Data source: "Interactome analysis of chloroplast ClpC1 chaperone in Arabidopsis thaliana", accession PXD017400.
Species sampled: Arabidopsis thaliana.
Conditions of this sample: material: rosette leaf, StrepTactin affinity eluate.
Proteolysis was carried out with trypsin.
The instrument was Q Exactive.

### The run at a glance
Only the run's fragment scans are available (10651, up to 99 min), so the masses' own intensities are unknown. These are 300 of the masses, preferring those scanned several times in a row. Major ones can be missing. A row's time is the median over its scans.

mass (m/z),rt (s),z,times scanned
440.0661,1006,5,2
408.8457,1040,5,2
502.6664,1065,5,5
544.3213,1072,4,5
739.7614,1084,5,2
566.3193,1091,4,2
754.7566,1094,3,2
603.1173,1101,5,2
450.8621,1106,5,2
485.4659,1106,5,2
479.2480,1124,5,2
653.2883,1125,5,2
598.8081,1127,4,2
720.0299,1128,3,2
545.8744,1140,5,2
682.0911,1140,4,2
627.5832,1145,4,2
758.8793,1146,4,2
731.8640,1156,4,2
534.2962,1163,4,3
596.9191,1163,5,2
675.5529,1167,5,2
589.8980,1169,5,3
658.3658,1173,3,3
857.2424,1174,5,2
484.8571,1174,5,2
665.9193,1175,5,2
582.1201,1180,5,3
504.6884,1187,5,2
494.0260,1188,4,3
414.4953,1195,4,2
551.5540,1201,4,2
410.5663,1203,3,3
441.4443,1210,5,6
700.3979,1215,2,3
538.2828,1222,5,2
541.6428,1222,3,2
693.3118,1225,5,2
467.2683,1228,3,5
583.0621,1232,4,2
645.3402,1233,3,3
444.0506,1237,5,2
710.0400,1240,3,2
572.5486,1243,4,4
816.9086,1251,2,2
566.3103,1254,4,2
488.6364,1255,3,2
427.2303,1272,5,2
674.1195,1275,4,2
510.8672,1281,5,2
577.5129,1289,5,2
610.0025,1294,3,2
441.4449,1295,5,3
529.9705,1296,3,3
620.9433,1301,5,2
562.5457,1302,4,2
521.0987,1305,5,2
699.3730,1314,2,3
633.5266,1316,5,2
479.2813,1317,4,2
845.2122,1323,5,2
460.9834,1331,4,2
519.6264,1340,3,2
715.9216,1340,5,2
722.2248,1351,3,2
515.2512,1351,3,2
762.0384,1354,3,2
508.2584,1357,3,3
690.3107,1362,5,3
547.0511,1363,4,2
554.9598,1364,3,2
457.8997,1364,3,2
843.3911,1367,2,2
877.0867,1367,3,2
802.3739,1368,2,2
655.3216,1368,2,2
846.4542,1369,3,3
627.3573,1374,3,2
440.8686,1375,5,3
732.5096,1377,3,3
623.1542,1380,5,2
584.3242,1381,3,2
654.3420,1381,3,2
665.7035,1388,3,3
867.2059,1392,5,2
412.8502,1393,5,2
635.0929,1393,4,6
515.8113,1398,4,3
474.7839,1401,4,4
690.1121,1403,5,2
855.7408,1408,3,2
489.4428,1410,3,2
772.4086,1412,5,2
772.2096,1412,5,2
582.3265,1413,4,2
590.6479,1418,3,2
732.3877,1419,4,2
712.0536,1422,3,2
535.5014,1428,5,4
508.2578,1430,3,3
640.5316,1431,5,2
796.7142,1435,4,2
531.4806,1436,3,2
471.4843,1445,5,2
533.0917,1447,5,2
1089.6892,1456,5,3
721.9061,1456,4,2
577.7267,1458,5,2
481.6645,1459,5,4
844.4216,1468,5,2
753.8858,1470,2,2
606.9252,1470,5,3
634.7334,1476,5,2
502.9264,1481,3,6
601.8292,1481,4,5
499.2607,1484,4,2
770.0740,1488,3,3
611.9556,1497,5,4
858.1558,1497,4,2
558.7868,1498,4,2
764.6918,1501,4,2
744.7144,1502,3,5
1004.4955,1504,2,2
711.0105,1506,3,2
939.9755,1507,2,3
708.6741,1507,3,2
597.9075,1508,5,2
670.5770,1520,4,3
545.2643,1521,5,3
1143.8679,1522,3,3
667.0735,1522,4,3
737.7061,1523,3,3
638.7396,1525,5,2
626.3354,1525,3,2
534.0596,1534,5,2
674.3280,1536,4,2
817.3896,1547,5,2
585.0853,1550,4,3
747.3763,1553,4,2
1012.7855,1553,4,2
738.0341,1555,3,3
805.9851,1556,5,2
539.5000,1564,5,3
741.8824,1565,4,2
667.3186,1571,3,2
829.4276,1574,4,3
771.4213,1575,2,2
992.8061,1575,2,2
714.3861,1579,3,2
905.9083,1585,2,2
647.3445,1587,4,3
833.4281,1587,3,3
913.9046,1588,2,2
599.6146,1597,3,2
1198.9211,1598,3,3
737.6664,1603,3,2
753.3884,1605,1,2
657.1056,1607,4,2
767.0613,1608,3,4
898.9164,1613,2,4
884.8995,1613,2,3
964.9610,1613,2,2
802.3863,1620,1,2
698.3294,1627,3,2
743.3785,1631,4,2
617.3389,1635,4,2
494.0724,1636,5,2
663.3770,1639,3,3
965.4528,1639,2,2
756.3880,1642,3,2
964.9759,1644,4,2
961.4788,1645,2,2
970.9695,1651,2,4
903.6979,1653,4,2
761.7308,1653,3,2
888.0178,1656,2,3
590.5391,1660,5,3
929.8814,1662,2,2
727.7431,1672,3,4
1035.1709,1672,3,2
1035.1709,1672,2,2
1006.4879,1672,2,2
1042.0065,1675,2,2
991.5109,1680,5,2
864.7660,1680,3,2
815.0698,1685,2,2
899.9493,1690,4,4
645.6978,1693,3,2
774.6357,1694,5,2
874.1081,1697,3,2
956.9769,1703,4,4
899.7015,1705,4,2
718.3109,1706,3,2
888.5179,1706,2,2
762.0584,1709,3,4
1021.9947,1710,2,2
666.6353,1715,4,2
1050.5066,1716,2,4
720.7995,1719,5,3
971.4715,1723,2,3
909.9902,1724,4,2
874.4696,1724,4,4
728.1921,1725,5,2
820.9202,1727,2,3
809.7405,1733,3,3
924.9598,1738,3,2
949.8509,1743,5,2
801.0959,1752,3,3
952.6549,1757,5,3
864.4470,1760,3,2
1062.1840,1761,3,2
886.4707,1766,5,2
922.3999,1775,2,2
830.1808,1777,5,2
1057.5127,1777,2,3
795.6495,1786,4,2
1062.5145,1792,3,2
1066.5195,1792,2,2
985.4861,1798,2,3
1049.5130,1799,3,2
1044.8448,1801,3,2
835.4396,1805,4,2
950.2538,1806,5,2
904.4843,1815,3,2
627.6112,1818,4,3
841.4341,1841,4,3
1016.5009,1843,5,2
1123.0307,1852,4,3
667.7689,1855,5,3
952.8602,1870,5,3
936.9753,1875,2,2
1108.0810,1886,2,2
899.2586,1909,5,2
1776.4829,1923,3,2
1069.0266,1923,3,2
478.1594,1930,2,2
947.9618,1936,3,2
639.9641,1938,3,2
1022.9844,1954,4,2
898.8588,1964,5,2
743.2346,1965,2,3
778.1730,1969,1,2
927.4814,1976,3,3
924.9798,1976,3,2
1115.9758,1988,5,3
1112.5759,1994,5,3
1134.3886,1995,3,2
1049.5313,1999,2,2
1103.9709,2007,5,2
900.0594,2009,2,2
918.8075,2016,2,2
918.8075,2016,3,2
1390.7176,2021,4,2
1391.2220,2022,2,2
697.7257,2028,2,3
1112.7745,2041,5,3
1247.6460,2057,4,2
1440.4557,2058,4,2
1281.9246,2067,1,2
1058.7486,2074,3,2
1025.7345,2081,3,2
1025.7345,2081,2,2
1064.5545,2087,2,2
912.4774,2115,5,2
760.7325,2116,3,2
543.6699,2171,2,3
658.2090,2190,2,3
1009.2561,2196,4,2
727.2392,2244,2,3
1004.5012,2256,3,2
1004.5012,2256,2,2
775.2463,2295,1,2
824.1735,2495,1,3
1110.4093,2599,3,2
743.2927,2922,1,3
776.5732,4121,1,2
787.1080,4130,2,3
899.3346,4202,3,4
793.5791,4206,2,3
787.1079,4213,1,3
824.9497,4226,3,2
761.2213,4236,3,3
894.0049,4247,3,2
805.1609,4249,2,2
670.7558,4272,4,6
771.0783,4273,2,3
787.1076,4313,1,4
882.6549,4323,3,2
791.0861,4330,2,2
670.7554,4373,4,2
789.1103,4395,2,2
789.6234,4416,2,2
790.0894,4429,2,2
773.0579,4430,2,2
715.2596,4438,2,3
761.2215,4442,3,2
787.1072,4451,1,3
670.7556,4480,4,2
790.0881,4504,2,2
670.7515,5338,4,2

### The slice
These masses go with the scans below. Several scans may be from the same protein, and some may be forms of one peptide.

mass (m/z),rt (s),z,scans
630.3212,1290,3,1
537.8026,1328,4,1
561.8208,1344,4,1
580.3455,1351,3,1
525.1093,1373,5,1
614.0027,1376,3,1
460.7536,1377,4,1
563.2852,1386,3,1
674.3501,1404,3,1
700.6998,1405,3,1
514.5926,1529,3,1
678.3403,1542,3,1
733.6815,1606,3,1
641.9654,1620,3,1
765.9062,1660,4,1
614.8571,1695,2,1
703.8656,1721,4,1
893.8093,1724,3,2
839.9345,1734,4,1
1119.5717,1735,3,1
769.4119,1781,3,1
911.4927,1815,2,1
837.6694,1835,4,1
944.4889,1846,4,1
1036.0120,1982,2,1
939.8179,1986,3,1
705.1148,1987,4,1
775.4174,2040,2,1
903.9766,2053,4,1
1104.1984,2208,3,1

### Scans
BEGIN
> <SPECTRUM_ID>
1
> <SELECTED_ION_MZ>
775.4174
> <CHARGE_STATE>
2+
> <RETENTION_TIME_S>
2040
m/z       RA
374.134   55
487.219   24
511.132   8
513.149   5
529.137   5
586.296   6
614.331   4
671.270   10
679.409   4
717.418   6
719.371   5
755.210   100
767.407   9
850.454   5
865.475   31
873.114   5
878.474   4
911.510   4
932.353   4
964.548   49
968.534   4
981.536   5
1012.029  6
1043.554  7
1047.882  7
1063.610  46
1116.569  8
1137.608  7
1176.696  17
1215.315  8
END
Assignment: [+42.0106]-MEALVVDAGSKFLK
Confidence: 90%
Source protein: Actin-related protein 7 (ARP7, Q8L4Y5)
Explained peaks:
* 374.13 = b3
* 964.55 = y9
* 1063.61 = y10
* 865.48 = y8
* 487.22 = b4
* 1176.70 = y11
* 586.30 = b5
* 679.41 = y6

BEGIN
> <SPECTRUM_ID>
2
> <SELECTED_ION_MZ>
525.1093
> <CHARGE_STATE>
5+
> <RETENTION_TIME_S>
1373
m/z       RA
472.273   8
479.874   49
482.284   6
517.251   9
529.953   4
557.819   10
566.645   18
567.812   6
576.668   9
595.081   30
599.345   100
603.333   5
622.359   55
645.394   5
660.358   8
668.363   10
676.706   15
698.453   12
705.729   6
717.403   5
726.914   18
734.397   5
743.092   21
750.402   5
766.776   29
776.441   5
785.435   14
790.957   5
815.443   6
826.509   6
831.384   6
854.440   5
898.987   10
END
Assignment: IIPALKEEFKYVNIHQVPKVQK
Confidence: 90%
Source protein: Large ribosomal subunit protein uL5c (RPL5, O04603)
Explained peaks:
* 599.35 = b15^3
* 479.87 = y20^5
* 766.78 = y19^3
* 743.09 = y18^3
* 726.91 = y12^2
* 698.45 = y6
* 668.36 = int PALKEE
* 576.67 = y14^3
* 826.51 = y7
* 482.28 = y8^2
* 645.39 = y11^2
* 790.96 = y13^2

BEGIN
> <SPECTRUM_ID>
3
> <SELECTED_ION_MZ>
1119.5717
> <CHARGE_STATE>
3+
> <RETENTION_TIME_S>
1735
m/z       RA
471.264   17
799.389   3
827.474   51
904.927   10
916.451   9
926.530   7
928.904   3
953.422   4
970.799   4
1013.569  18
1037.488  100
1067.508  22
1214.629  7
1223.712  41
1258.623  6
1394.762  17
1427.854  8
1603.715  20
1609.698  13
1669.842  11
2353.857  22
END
Assignment: AVAMSATEGLKRGMDVVDMGNPLSVPVGGATLGR
Confidence: 60%
Source protein: ATP synthase subunit beta, chloroplastic (atpB, P19366), if the peptide is right
Explained peaks:
* 827.47 = y9
* 1223.71 = y13
* 1067.51 = b21^2
* 1013.57 = y11
* 1394.76 = y15
* 916.45 = b18^2
* 926.53 = y10

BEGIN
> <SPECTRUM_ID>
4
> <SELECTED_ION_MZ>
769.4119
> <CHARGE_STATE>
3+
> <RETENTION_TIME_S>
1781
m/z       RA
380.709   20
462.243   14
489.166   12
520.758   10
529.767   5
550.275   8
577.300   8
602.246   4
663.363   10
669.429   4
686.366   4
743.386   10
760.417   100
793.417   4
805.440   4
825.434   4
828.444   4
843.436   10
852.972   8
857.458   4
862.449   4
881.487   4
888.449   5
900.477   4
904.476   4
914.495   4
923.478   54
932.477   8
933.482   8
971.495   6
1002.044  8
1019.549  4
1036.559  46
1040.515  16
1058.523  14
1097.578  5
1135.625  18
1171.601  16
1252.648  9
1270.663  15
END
Assignment: [+42.0106]-MEEGLKIQSLVIYPIKSC[+57.0215]R
Confidence: 99%
Source protein: Molybdenum cofactor sulfurase family protein (T19K24.17, O48588)
Explained peaks:
* 760.42 = y6
* 923.48 = y7
* 1036.56 = y8
* 380.71 = y6^2
* 1135.63 = y9
* 1171.60 = b10
* 1040.52 = b9-H2O
* 1270.66 = b11
* 462.24 = y7^2
* 1058.52 = b9
* 489.17 = b4
* 663.36 = y5
* 843.44 = b7
* 743.39 = y6-NH3
* 520.76 = b9-H2O^2
* 1252.65 = b11-H2O
* 577.30 = b10-H2O^2
* 550.28 = y4
* 971.50 = b8
* 529.77 = b9^2
* 825.43 = b7-H2O
* 1019.55 = y8-NH3
* 602.25 = b5

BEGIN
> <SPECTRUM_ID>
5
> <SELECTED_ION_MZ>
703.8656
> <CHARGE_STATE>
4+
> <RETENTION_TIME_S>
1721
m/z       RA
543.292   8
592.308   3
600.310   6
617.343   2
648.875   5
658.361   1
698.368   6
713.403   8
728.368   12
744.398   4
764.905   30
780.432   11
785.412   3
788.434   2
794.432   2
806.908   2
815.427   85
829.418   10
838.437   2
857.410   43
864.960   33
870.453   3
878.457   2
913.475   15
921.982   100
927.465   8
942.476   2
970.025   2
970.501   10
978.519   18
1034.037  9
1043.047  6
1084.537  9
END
Assignment: GRDTLGQEINVTCEVQQLLGNNRVR
Confidence: 90%
Source protein: ATP synthase subunit beta, chloroplastic (atpB, P19366)
Explained peaks:
* 921.98 = y16^2
* 815.43 = y14^2
* 857.41 = b8
* 864.96 = y15^2
* 764.91 = y13^2
* 978.52 = y17^2
* 913.48 = y16-NH3^2
* 728.37 = b7
* 829.42 = a8
* 970.50 = b9
* 1084.54 = b10
* 1034.04 = y18-H2O^2
* 543.29 = b5
* 713.40 = y12^2
* 600.31 = b6
* 698.37 = y6-NH3
* 1043.05 = y18^2
* 648.88 = y11^2
* 592.31 = b11^2
* 806.91 = y14-NH3^2

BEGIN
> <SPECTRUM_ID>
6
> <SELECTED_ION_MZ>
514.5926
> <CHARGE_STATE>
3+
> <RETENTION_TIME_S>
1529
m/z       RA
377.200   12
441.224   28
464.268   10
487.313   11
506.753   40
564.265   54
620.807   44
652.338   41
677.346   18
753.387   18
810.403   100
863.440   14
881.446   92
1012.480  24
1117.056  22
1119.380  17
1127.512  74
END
Assignment: STILDMAGTFSDKR
Confidence: 99%
Source protein: hypothetical protein (At3g29240, A0A384KBC8)
Explained peaks:
* 810.40 = y7
* 881.45 = y8
* 1127.51 = y10
* 564.27 = y10^2
* 620.81 = y11^2
* 652.34 = y5
* 506.75 = y9^2
* 441.22 = y8^2
* 1012.48 = y9
* 677.35 = y12^2
* 753.39 = y6
* 863.44 = y8-H2O
* 377.20 = y6^2

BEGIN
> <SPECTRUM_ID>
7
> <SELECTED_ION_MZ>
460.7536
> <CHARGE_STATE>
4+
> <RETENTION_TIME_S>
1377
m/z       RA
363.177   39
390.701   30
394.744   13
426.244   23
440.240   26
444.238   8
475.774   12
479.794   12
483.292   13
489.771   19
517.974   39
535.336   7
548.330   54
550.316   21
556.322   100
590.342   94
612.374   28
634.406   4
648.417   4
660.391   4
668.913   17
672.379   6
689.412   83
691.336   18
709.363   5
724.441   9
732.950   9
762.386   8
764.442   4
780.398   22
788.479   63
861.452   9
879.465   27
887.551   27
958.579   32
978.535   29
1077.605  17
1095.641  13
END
Assignment: [+42.0106]-MDSQIKHAVVVKVMGR
Confidence: 95%
Source protein: Small ribosomal subunit protein eS28z/eS28y (RPS28A, Q9SR73) (or a close relative)
Explained peaks:
* 556.32 = y15^3
* 590.34 = y5
* 689.41 = y6
* 788.48 = y7
* 548.33 = y10^2
* 517.97 = y14^3
* 363.18 = y3
* 958.58 = y9
* 612.37 = y11^2
* 887.55 = y8
* 668.91 = y12^2
* 394.74 = y7^2
* 1095.64 = y10
* 479.79 = y9^2
* 724.44 = y13-NH3^2
* 732.95 = y13^2
* 444.24 = y4-H2O
* 672.38 = y6-NH3
* 660.39 = y12-NH3^2

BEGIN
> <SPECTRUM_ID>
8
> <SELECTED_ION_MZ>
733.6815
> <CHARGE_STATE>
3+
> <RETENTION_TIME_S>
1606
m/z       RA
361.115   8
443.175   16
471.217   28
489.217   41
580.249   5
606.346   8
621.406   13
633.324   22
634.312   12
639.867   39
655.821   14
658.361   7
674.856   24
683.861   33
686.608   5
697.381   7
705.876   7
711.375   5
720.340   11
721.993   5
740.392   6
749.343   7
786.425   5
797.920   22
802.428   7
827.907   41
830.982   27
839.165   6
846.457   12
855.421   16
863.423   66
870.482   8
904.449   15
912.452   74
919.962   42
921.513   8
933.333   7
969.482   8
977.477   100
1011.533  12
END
Assignment: NMDLASKEERYIDAAMWR
Confidence: 90%
Source protein: Wound-responsive family protein (At5g66050, Q8GWL4)
Explained peaks:
* 977.48 = y16^2
* 863.42 = y14^2
* 919.96 = y15^2
* 827.91 = y13^2
* 655.82 = y10^2
* 634.31 = y5
* 720.34 = y11^2
* 361.12 = b3
* 749.34 = y6

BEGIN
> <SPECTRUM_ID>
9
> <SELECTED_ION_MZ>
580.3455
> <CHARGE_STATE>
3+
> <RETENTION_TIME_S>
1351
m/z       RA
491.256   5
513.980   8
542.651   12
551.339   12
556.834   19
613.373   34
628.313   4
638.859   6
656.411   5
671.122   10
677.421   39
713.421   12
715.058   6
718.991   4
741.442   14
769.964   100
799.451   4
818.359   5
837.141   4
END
Assignment: SLGQKLASRLNVRPSI
Confidence: 90%
Source protein: Catalase-2 (CAT2, P25819) (or a close relative)
Explained peaks:
* 769.96 = y14^2
* 677.42 = y12^2
* 613.37 = y11^2
* 556.83 = y10^2
* 741.44 = y13^2
* 551.34 = y15^3

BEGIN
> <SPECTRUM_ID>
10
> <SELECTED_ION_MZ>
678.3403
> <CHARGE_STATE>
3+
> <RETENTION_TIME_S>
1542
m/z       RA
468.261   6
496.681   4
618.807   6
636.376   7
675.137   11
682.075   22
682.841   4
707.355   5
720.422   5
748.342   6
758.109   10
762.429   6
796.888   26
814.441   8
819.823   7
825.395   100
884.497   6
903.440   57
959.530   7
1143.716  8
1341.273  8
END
Assignment: GAVGVGPMQWDERVAAYAR
Confidence: 90%
Source protein: Pathogenesis-related protein 1 (At2g14610, P33154)
Explained peaks:
* 825.40 = y14^2
* 903.44 = y16^2
* 796.89 = y13^2
* 468.26 = y8^2
* 618.81 = y10^2
* 682.84 = y11^2

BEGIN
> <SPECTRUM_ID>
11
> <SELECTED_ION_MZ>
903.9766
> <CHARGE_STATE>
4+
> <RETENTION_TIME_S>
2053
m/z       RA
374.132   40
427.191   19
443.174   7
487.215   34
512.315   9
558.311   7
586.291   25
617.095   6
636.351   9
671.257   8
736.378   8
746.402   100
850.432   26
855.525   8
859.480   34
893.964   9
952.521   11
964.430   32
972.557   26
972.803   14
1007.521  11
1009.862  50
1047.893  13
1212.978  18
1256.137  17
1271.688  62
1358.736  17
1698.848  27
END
Relative to scan 1, this peptide measures about 2063.06 Da heavier. Shared peaks include scan 1's b3, b4 and b5.
Assignment: [+42.0106]-MEALVVDAGSKFLKAGAAIPDQSPAMIIPSQMKR
Confidence: 90%
Source protein: Actin-related protein 7 (ARP7, Q8L4Y5)
Explained peaks:
* 746.40 = y6
* 1271.69 = y11
* 1009.86 = y29^3
* 374.13 = b3
* 859.48 = y7
* 487.22 = b4
* 1698.85 = y15
* 972.56 = y8
* 586.29 = b5
* 1358.74 = y12
* 636.35 = y11^2

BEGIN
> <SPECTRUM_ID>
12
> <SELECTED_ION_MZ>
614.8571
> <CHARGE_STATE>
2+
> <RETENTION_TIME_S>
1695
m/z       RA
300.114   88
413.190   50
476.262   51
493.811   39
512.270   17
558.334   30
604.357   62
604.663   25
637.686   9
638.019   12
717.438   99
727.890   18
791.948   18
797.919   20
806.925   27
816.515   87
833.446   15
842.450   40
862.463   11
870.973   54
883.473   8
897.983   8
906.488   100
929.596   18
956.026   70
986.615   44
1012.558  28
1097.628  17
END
Assignment: [+42.0106]-AEGLVLKGIMR
Confidence: 99%
Source protein: Small ribosomal subunit protein RACK1x (RACK1C, Q9LV28)
Explained peaks:
* 717.44 = y6
* 300.11 = b3
* 816.52 = y7
* 604.36 = y5
* 476.26 = y4
* 986.62 = y9
* 493.81 = y9^2
* 558.33 = y10^2
* 929.60 = y8
* 512.27 = b5

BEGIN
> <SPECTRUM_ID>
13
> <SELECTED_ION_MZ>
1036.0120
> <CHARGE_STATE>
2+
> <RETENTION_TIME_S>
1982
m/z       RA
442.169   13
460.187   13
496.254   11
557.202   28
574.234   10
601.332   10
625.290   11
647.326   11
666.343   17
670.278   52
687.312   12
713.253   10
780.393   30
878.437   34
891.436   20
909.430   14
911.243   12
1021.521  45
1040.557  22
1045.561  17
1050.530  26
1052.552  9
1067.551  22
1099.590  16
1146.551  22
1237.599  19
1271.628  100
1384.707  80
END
Assignment: QMAENIISYLQNKGYLEG
Confidence: 90%
Source protein: Adenylyl-sulfate kinase 2, chloroplastic (APK2, O49196)
Explained peaks:
* 1271.63 = y11
* 1384.71 = y12
* 670.28 = b6-NH3
* 1021.52 = y9
* 780.39 = y7
* 557.20 = b5-NH3
* 1146.55 = b10-NH3
* 891.44 = y8-NH3
* 666.34 = y6
* 442.17 = b4-H2O
* 460.19 = b4
* 687.31 = b6
* 574.23 = b5

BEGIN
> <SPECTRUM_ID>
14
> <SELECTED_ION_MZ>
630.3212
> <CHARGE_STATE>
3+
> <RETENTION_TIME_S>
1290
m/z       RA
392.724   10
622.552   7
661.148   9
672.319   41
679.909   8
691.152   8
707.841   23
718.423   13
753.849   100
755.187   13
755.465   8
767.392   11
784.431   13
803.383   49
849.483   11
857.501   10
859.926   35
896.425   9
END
Assignment: VALVYGQMNEPPGARMR
Confidence: 90%
Source protein: ATP synthase subunit beta, chloroplastic (atpB, P19366)
Explained peaks:
* 753.85 = y13^2
* 803.38 = y14^2
* 672.32 = y12^2
* 859.93 = y15^2
* 784.43 = y7
* 767.39 = y7-NH3

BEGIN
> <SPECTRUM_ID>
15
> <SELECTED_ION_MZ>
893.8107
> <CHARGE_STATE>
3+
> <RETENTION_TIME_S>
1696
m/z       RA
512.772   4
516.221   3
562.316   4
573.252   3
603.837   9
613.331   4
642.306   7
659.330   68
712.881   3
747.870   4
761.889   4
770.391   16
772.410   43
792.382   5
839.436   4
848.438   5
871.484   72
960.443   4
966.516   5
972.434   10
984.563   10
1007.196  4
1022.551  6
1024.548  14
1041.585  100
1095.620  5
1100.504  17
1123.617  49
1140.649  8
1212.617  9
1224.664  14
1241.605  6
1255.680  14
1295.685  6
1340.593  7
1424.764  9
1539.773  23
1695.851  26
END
Assignment: ALAALQGRDQVTAEDVGIVIPNC[+57.0215]LR
Confidence: 99%
Source protein: Magnesium-chelatase subunit ChlI-2, chloroplastic (CHLI2, Q5XF33)
Explained peaks:
* 1041.59 = y9
* 871.48 = y7
* 659.33 = y5
* 1123.62 = b11
* 772.41 = y6
* 1695.85 = b17
* 1539.77 = b15
* 770.39 = b15^2
* 1024.55 = b10
* 1255.68 = y11
* 1224.66 = b12
* 984.56 = y8
* 603.84 = b12-H2O^2
* 1212.62 = y22^2
* 1424.76 = b14
* 1140.65 = y10
* 642.31 = y5-NH3
* 1295.69 = b13
* 848.44 = b17^2
* 1095.62 = a11
* 562.32 = b11^2
* 761.89 = b15-NH3^2
* 512.77 = b10^2
* 839.44 = b17-H2O^2
* 712.88 = b14^2

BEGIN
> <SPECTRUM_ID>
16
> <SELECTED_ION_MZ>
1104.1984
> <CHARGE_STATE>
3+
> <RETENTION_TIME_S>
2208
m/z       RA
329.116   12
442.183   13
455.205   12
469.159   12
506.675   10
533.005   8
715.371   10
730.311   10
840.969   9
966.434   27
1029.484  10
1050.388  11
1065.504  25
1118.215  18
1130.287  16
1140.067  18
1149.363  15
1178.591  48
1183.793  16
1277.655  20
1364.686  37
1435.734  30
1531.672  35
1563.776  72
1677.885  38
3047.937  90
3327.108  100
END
Assignment: DGSSISGSGLGDPDLEFLQASVLVAETSMHYK
Confidence: 60%
Source protein: Wound-responsive family protein (At5g66050, Q8GWL4), if the peptide is right
Explained peaks:
* 1563.78 = y14
* 1178.59 = y10
* 1364.69 = y12
* 1435.73 = y13
* 966.43 = y8
* 1065.50 = y9
* 1277.66 = y11

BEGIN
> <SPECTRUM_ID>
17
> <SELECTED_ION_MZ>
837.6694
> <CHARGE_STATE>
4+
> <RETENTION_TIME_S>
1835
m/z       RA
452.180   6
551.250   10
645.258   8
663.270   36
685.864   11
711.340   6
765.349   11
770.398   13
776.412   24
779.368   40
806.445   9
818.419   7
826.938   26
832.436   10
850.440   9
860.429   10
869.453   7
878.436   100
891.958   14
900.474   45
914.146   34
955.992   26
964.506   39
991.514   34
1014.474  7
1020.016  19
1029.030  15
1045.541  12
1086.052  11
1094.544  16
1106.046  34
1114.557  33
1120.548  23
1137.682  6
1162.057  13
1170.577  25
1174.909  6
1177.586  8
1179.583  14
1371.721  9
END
Assignment: unknown

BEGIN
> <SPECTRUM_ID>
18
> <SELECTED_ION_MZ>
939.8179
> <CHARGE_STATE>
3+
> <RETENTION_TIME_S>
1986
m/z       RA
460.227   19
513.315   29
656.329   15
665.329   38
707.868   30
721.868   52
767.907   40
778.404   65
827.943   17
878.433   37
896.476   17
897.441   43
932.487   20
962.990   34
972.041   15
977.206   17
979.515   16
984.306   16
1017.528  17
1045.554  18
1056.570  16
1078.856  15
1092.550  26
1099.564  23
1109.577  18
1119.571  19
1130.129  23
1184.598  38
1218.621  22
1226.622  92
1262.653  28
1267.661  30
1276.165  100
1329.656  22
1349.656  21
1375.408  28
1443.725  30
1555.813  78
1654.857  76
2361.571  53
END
Assignment: LRKDPLESMDSGILVTEKFYEVFT
Confidence: 90%
Source protein: Magnesium-chelatase subunit ChlI-2, chloroplastic (CHLI2, Q5XF33)
Explained peaks:
* 1276.17 = b22^2
* 1226.62 = b21^2
* 1555.81 = b14
* 1654.86 = b15
* 778.40 = b14^2
* 721.87 = b13^2
* 665.33 = b12^2
* 1267.66 = b22-NH3^2
* 513.32 = b4
* 1262.65 = y10
* 1329.66 = b12
* 827.94 = b15^2
* 656.33 = b12-H2O^2

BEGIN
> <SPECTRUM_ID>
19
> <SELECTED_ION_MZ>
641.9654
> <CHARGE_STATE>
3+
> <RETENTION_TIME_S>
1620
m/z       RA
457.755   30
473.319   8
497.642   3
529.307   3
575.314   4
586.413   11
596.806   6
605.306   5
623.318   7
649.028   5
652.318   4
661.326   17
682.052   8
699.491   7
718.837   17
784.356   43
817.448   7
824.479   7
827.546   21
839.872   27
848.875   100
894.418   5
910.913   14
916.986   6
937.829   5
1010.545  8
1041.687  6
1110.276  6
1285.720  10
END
Assignment: NIEMDEYDFLHWRR
Confidence: 90%
Source protein: Protein PLASTID TRANSCRIPTIONALLY ACTIVE 10 (PTAC10, F4JF21)
Explained peaks:
* 848.88 = y12^2
* 784.36 = y11^2
* 457.76 = y6^2
* 839.87 = y12-H2O^2
* 718.84 = y10^2
* 661.33 = y9^2
* 596.81 = y8^2
* 652.32 = y9-H2O^2

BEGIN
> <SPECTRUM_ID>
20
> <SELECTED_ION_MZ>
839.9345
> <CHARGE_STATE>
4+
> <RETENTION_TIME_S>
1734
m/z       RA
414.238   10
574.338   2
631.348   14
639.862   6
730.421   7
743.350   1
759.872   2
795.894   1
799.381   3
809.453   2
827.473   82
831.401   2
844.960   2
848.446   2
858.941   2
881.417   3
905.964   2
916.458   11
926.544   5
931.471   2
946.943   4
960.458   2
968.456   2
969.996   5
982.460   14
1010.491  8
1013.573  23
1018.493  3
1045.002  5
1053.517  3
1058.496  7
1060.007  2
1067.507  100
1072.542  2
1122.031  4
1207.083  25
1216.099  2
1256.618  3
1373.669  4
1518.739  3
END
Assignment: AVAMSATEGLKRGMDVVDMGNPLSVPVGGATLGR
Confidence: 90%
Source protein: ATP synthase subunit beta, chloroplastic (atpB, P19366)
Explained peaks:
* 1067.51 = b21^2
* 827.47 = y9
* 1207.08 = b24-H2O^2
* 1013.57 = y11
* 631.35 = y7
* 916.46 = b18^2
* 414.24 = y9^2
* 1010.49 = b20^2
* 730.42 = y8
* 1058.50 = b21-H2O^2
* 926.54 = y10
* 1518.74 = b15
* 1256.62 = b25-H2O^2
* 1216.10 = b24^2
* 809.45 = y9-H2O
* 574.34 = y6
* 759.87 = b15^2
* 858.94 = b17^2
* 743.35 = b8-H2O

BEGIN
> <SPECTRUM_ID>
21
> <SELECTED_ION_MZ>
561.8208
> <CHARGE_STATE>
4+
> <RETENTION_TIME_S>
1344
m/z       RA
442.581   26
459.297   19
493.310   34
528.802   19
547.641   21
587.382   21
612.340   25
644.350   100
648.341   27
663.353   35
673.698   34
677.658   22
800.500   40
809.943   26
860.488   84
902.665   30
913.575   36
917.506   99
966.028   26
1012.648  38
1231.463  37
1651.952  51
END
Assignment: IISPNTEDAKYVINVKQIAK
Confidence: 90%
Source protein: 26S proteasome regulatory subunit 7 homolog A (RPT1A, Q9SSB5)
Explained peaks:
* 644.35 = y17^3
* 917.51 = y16^2
* 860.49 = y15^2
* 800.50 = y7
* 1012.65 = y9
* 913.58 = y8
* 966.03 = y17^2
* 587.38 = y5
* 459.30 = y4

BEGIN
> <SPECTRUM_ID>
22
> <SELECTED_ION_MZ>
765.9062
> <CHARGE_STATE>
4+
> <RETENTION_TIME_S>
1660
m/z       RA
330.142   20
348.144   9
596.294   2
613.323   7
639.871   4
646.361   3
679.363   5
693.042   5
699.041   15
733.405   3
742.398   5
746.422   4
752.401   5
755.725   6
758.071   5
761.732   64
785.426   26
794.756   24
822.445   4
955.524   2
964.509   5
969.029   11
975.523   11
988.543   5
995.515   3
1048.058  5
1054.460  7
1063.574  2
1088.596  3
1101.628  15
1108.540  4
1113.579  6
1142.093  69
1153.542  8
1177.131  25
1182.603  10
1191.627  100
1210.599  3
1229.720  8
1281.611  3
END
Assignment: AGAGVVKYELLKPTSEHGVTGMGVPYSISI
Confidence: 90%
Source protein: Lipoxygenase 2, chloroplastic (LOX2, P38418)
Explained peaks:
* 1191.63 = b24^2
* 1142.09 = b23^2
* 761.73 = b23^3
* 794.76 = b24^3
* 1101.63 = b11
* 699.04 = b21^3
* 969.03 = b19^2
* 1182.60 = b24-H2O^2
* 1229.72 = b12
* 613.32 = b18^3
* 1113.58 = b22^2
* 679.36 = y6
* 1048.06 = b21^2
* 988.54 = b10
* 746.42 = b8
* 822.45 = b16^2
* 646.36 = b19^3

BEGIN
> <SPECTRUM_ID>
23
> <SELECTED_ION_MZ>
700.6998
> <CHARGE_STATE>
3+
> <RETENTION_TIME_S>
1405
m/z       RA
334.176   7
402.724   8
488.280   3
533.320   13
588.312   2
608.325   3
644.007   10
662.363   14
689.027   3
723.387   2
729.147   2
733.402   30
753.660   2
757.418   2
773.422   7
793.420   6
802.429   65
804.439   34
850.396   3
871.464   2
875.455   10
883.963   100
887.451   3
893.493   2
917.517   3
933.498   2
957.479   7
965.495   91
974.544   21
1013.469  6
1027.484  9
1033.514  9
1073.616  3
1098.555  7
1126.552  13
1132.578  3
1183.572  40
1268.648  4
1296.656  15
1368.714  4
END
Assignment: GLYYGTRESVGLAAEMVKR
Confidence: 99%
Source protein: hypothetical protein (At3g29240, A0A384KBC8)
Explained peaks:
* 883.96 = y16^2
* 965.50 = y17^2
* 802.43 = y15^2
* 1183.57 = b11
* 804.44 = y7
* 733.40 = y6
* 974.54 = y9
* 1296.66 = b12
* 662.36 = y5
* 533.32 = y4
* 1126.55 = b10
* 875.46 = y16-NH3^2
* 1027.48 = b9
* 402.72 = y7^2
* 334.18 = b3
* 1098.56 = a10
* 793.42 = y15-H2O^2
* 917.52 = y8
* 1073.62 = y10

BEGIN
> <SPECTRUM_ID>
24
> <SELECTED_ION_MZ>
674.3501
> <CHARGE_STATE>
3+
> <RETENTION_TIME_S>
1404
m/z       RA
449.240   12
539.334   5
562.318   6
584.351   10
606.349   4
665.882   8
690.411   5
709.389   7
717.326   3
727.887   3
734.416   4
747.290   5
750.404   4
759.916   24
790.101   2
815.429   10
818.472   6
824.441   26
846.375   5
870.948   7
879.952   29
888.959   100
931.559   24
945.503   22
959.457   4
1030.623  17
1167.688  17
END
Assignment: MIEETSYHVLQKITGSGK
Confidence: 99%
Source protein: UPF0496 protein At3g28290 (At3g28290, P0DI78)
Explained peaks:
* 888.96 = y16^2
* 879.95 = y16-H2O^2
* 824.44 = y15^2
* 759.92 = y14^2
* 931.56 = y9
* 945.50 = y17^2
* 1167.69 = y11
* 1030.62 = y10
* 449.24 = y5
* 815.43 = y15-H2O^2
* 584.35 = y11^2
* 665.88 = y12^2
* 709.39 = y13^2
* 562.32 = y6
* 818.47 = y8
* 690.41 = y7

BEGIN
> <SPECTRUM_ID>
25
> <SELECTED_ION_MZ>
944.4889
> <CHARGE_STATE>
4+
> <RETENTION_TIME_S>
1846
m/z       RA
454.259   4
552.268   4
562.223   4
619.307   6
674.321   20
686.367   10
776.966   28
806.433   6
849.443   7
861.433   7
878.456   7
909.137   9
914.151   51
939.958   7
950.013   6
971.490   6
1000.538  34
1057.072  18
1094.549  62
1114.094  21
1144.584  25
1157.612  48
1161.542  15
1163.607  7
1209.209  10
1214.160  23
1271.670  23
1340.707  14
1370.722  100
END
Assignment: GASAKGFFEVTHDISNLTC[+57.0215]ADFLRAPGVQTPVIVR as its M+1 isotope
Confidence: 60%
Source protein: Catalase-2 (CAT2, P25819), if the peptide is right
Explained peaks:
* 1157.61 = y21^2
* 1000.54 = y18^2
* 776.97 = y14^2
* 1271.67 = y23^2
* 1214.16 = y22^2
* 1114.09 = y20^2
* 674.32 = b13^2
* 1057.07 = y19^2
* 950.01 = y17^2

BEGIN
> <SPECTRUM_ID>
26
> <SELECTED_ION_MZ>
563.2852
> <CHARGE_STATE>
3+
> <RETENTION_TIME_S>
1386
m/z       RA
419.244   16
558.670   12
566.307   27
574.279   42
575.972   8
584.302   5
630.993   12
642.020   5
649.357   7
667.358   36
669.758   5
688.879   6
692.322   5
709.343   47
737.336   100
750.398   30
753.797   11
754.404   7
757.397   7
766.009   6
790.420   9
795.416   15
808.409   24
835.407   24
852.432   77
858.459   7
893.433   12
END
Assignment: RAMTGGYVGQTFFPR
Confidence: 99%
Source protein: NEDD8-conjugating enzyme Ubc12 (RCE1, Q9SDY5)
Explained peaks:
* 737.34 = b7
* 852.43 = y7
* 709.34 = a7
* 574.28 = b6
* 667.36 = y5
* 566.31 = y4
* 835.41 = y7-NH3
* 419.24 = y3
* 795.42 = y6
* 893.43 = b9
* 649.36 = y5-H2O

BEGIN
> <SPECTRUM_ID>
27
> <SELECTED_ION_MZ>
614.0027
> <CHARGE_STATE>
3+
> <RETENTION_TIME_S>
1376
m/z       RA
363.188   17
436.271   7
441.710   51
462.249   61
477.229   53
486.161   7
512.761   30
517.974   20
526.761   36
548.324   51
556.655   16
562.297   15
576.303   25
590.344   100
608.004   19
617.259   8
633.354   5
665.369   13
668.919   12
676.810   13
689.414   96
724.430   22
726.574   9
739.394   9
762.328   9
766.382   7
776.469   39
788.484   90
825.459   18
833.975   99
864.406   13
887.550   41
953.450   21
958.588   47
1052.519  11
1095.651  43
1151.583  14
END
Same neutral mass as scan 7, at another charge and at about the same time. Recurring here: scan 7's y6, y7, y8, y9, y10, y10^2, y12^2 and y14^3.
Assignment: [+42.0106]-MDSQIKHAVVVKVMGR
Confidence: 99%
Source protein: Small ribosomal subunit protein eS28z/eS28y (RPS28A, Q9SR73) (or a close relative)
Explained peaks:
* 590.34 = y5
* 833.98 = y15^2
* 689.41 = y6
* 788.48 = y7
* 462.25 = y4
* 477.23 = b8^2
* 441.71 = b7^2
* 548.32 = y10^2
* 958.59 = y9
* 1095.65 = y10
* 887.55 = y8
* 776.47 = y14^2
* 526.76 = b9^2
* 576.30 = b10^2
* 724.43 = y13-NH3^2
* 953.45 = b8
* 517.97 = y14^3
* 608.00 = prec-H2O^3
* 825.46 = y15-NH3^2
* 1151.58 = b10
* 864.41 = b7-H2O
* 668.92 = y12^2
* 1052.52 = b9
* 617.26 = b5
* 486.16 = b4-H2O

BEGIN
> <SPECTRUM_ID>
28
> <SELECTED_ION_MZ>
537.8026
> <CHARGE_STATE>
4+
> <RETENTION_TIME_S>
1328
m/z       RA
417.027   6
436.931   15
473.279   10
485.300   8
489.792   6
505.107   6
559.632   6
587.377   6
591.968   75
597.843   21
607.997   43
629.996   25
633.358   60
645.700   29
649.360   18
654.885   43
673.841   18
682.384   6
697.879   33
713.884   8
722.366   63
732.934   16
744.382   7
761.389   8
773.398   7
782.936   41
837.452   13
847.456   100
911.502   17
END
Assignment: NVIKEGLEASERVHIAQVR
Confidence: 99%
Source protein: TSK-associating protein 1 (TSA1, F4ICX9)
Explained peaks:
* 847.46 = y15^2
* 633.36 = y11^2
* 608.00 = y16^3
* 782.94 = y14^2
* 697.88 = y12^2
* 645.70 = y17^3
* 597.84 = y10^2
* 911.50 = y16^2
* 473.28 = y4
* 773.40 = b14-NH3^2
* 489.79 = y8^2

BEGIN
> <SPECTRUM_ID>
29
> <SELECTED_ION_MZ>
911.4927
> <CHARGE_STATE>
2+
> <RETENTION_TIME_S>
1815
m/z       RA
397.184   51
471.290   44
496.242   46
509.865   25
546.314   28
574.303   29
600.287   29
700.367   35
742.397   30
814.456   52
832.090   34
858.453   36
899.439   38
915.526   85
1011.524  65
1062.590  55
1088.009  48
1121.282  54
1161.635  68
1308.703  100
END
Assignment: SVGGGGVFVFTKSQPLEL
Confidence: 90%
Source protein: Probable plastid-lipid-associated protein 10, chloroplastic (PAP10, Q8W4F1)
Explained peaks:
* 1308.70 = y11
* 915.53 = y8
* 1161.64 = y10
* 1062.59 = y9
* 814.46 = y7
* 397.18 = b6-H2O
* 496.24 = b7-H2O
* 471.29 = y4
* 742.40 = b9-H2O

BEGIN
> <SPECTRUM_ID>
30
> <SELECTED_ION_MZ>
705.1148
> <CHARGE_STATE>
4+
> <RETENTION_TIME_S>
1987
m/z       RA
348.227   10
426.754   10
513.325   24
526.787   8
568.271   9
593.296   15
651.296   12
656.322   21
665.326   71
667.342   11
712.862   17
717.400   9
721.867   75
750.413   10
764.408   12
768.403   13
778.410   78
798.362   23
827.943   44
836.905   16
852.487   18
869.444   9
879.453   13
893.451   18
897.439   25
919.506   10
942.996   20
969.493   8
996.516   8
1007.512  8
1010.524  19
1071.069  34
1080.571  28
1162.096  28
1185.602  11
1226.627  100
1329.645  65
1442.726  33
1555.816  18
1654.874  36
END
Same neutral mass as scan 18, at another charge and at about the same time. Shared peaks include scan 18's b12, b12^2, b13^2, b14, b14^2, b15, b15^2 and b21^2.
Assignment: LRKDPLESMDSGILVTEKFYEVFT
Confidence: 90%
Source protein: Magnesium-chelatase subunit ChlI-2, chloroplastic (CHLI2, Q5XF33)
Explained peaks:
* 1226.63 = b21^2
* 778.41 = b14^2
* 721.87 = b13^2
* 665.33 = b12^2
* 1329.65 = b12
* 827.94 = b15^2
* 1654.87 = b15
* 1442.73 = b13
* 1162.10 = b20^2
* 1080.57 = b19^2
* 656.32 = b12-H2O^2
* 943.00 = b17^2
* 1555.82 = b14
* 852.49 = b7
* 712.86 = b13-H2O^2
* 593.30 = b10^2
* 764.41 = y13-H2O^2
* 1185.60 = b10
* 426.75 = b7^2
* 526.79 = b9-H2O^2

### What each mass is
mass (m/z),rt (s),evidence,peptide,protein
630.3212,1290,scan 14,VALVYGQMNEPPGARMR,atpB
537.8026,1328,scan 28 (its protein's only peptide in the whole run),NVIKEGLEASERVHIAQVR,TSA1 (rests on one peptide)
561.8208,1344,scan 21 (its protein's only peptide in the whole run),IISPNTEDAKYVINVKQIAK,RPT1A (rests on one peptide)
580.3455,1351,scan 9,SLGQKLASRLNVRPSI,CAT2 (or a close relative)
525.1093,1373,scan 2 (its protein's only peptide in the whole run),IIPALKEEFKYVNIHQVPKVQK,RPL5 (rests on one peptide)
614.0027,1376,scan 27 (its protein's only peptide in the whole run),[+42.0106]-MDSQIKHAVVVKVMGR,RPS28A (or a close relative) (rests on one peptide)
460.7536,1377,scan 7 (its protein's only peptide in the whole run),[+42.0106]-MDSQIKHAVVVKVMGR,RPS28A (or a close relative) (rests on one peptide)
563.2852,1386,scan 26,RAMTGGYVGQTFFPR,RCE1
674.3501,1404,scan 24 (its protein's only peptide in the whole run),MIEETSYHVLQKITGSGK,At3g28290 (rests on one peptide)
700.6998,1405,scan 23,GLYYGTRESVGLAAEMVKR,hypothetical protein (A0A384KBC8)
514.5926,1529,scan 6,STILDMAGTFSDKR,hypothetical protein (A0A384KBC8)
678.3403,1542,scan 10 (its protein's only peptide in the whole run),GAVGVGPMQWDERVAAYAR,At2g14610 (rests on one peptide)
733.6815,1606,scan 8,NMDLASKEERYIDAAMWR,Wound-responsive family protein (Q8GWL4)
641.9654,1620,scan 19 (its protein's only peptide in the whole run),NIEMDEYDFLHWRR,PTAC10 (rests on one peptide)
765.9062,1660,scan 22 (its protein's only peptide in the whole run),AGAGVVKYELLKPTSEHGVTGMGVPYSISI,LOX2 (rests on one peptide)
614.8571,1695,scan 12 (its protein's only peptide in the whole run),[+42.0106]-AEGLVLKGIMR,RACK1C (rests on one peptide)
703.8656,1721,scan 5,GRDTLGQEINVTCEVQQLLGNNRVR,atpB
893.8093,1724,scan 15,ALAALQGRDQVTAEDVGIVIPNC[+57.0215]LR,CHLI2
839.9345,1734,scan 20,AVAMSATEGLKRGMDVVDMGNPLSVPVGGATLGR,atpB
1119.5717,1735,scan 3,AVAMSATEGLKRGMDVVDMGNPLSVPVGGATLGR (uncertain),"atpB, if the peptide is right"
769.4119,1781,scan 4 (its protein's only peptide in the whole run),[+42.0106]-MEEGLKIQSLVIYPIKSC[+57.0215]R,T19K24.17 (rests on one peptide)
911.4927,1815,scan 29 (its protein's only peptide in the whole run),SVGGGGVFVFTKSQPLEL,PAP10 (rests on one peptide)
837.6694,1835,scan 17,unassigned,-
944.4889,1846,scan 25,GASAKGFFEVTHDISNLTC[+57.0215]ADFLRAPGVQTPVIVR as its M+1 isotope (uncertain),"CAT2, if the peptide is right"
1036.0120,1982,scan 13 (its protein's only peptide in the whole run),QMAENIISYLQNKGYLEG,APK2 (rests on one peptide)
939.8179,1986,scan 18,LRKDPLESMDSGILVTEKFYEVFT,CHLI2
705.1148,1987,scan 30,LRKDPLESMDSGILVTEKFYEVFT,CHLI2
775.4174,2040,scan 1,[+42.0106]-MEALVVDAGSKFLK,ARP7
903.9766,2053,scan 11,[+42.0106]-MEALVVDAGSKFLKAGAAIPDQSPAMIIPSQMKR,ARP7
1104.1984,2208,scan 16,DGSSISGSGLGDPDLEFLQASVLVAETSMHYK (uncertain),"Wound-responsive family protein (Q8GWL4), if the peptide is right"

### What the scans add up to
- Scans 1 and 11: 2 peptides of Actin-related protein 7 (ARP7, Q8L4Y5). These scans cover residues 1-34 of its 363 residues.
- Scans 5, 14 and 20: 3 peptides of ATP synthase subunit beta, chloroplastic (atpB, P19366). These scans cover residues 51-109 and 232-248 of its 498 residues. Scan 3 may belong here too.
- Scans 6 and 23: 2 peptides of hypothetical protein (At3g29240, A0A384KBC8). These scans cover residues 182-195 and 231-249 of its 317 residues.
- Scans 15, 18 and 30: 2 peptides of Magnesium-chelatase subunit ChlI-2, chloroplastic (CHLI2, Q5XF33). These scans cover residues 368-392 and 395-418 of its 418 residues.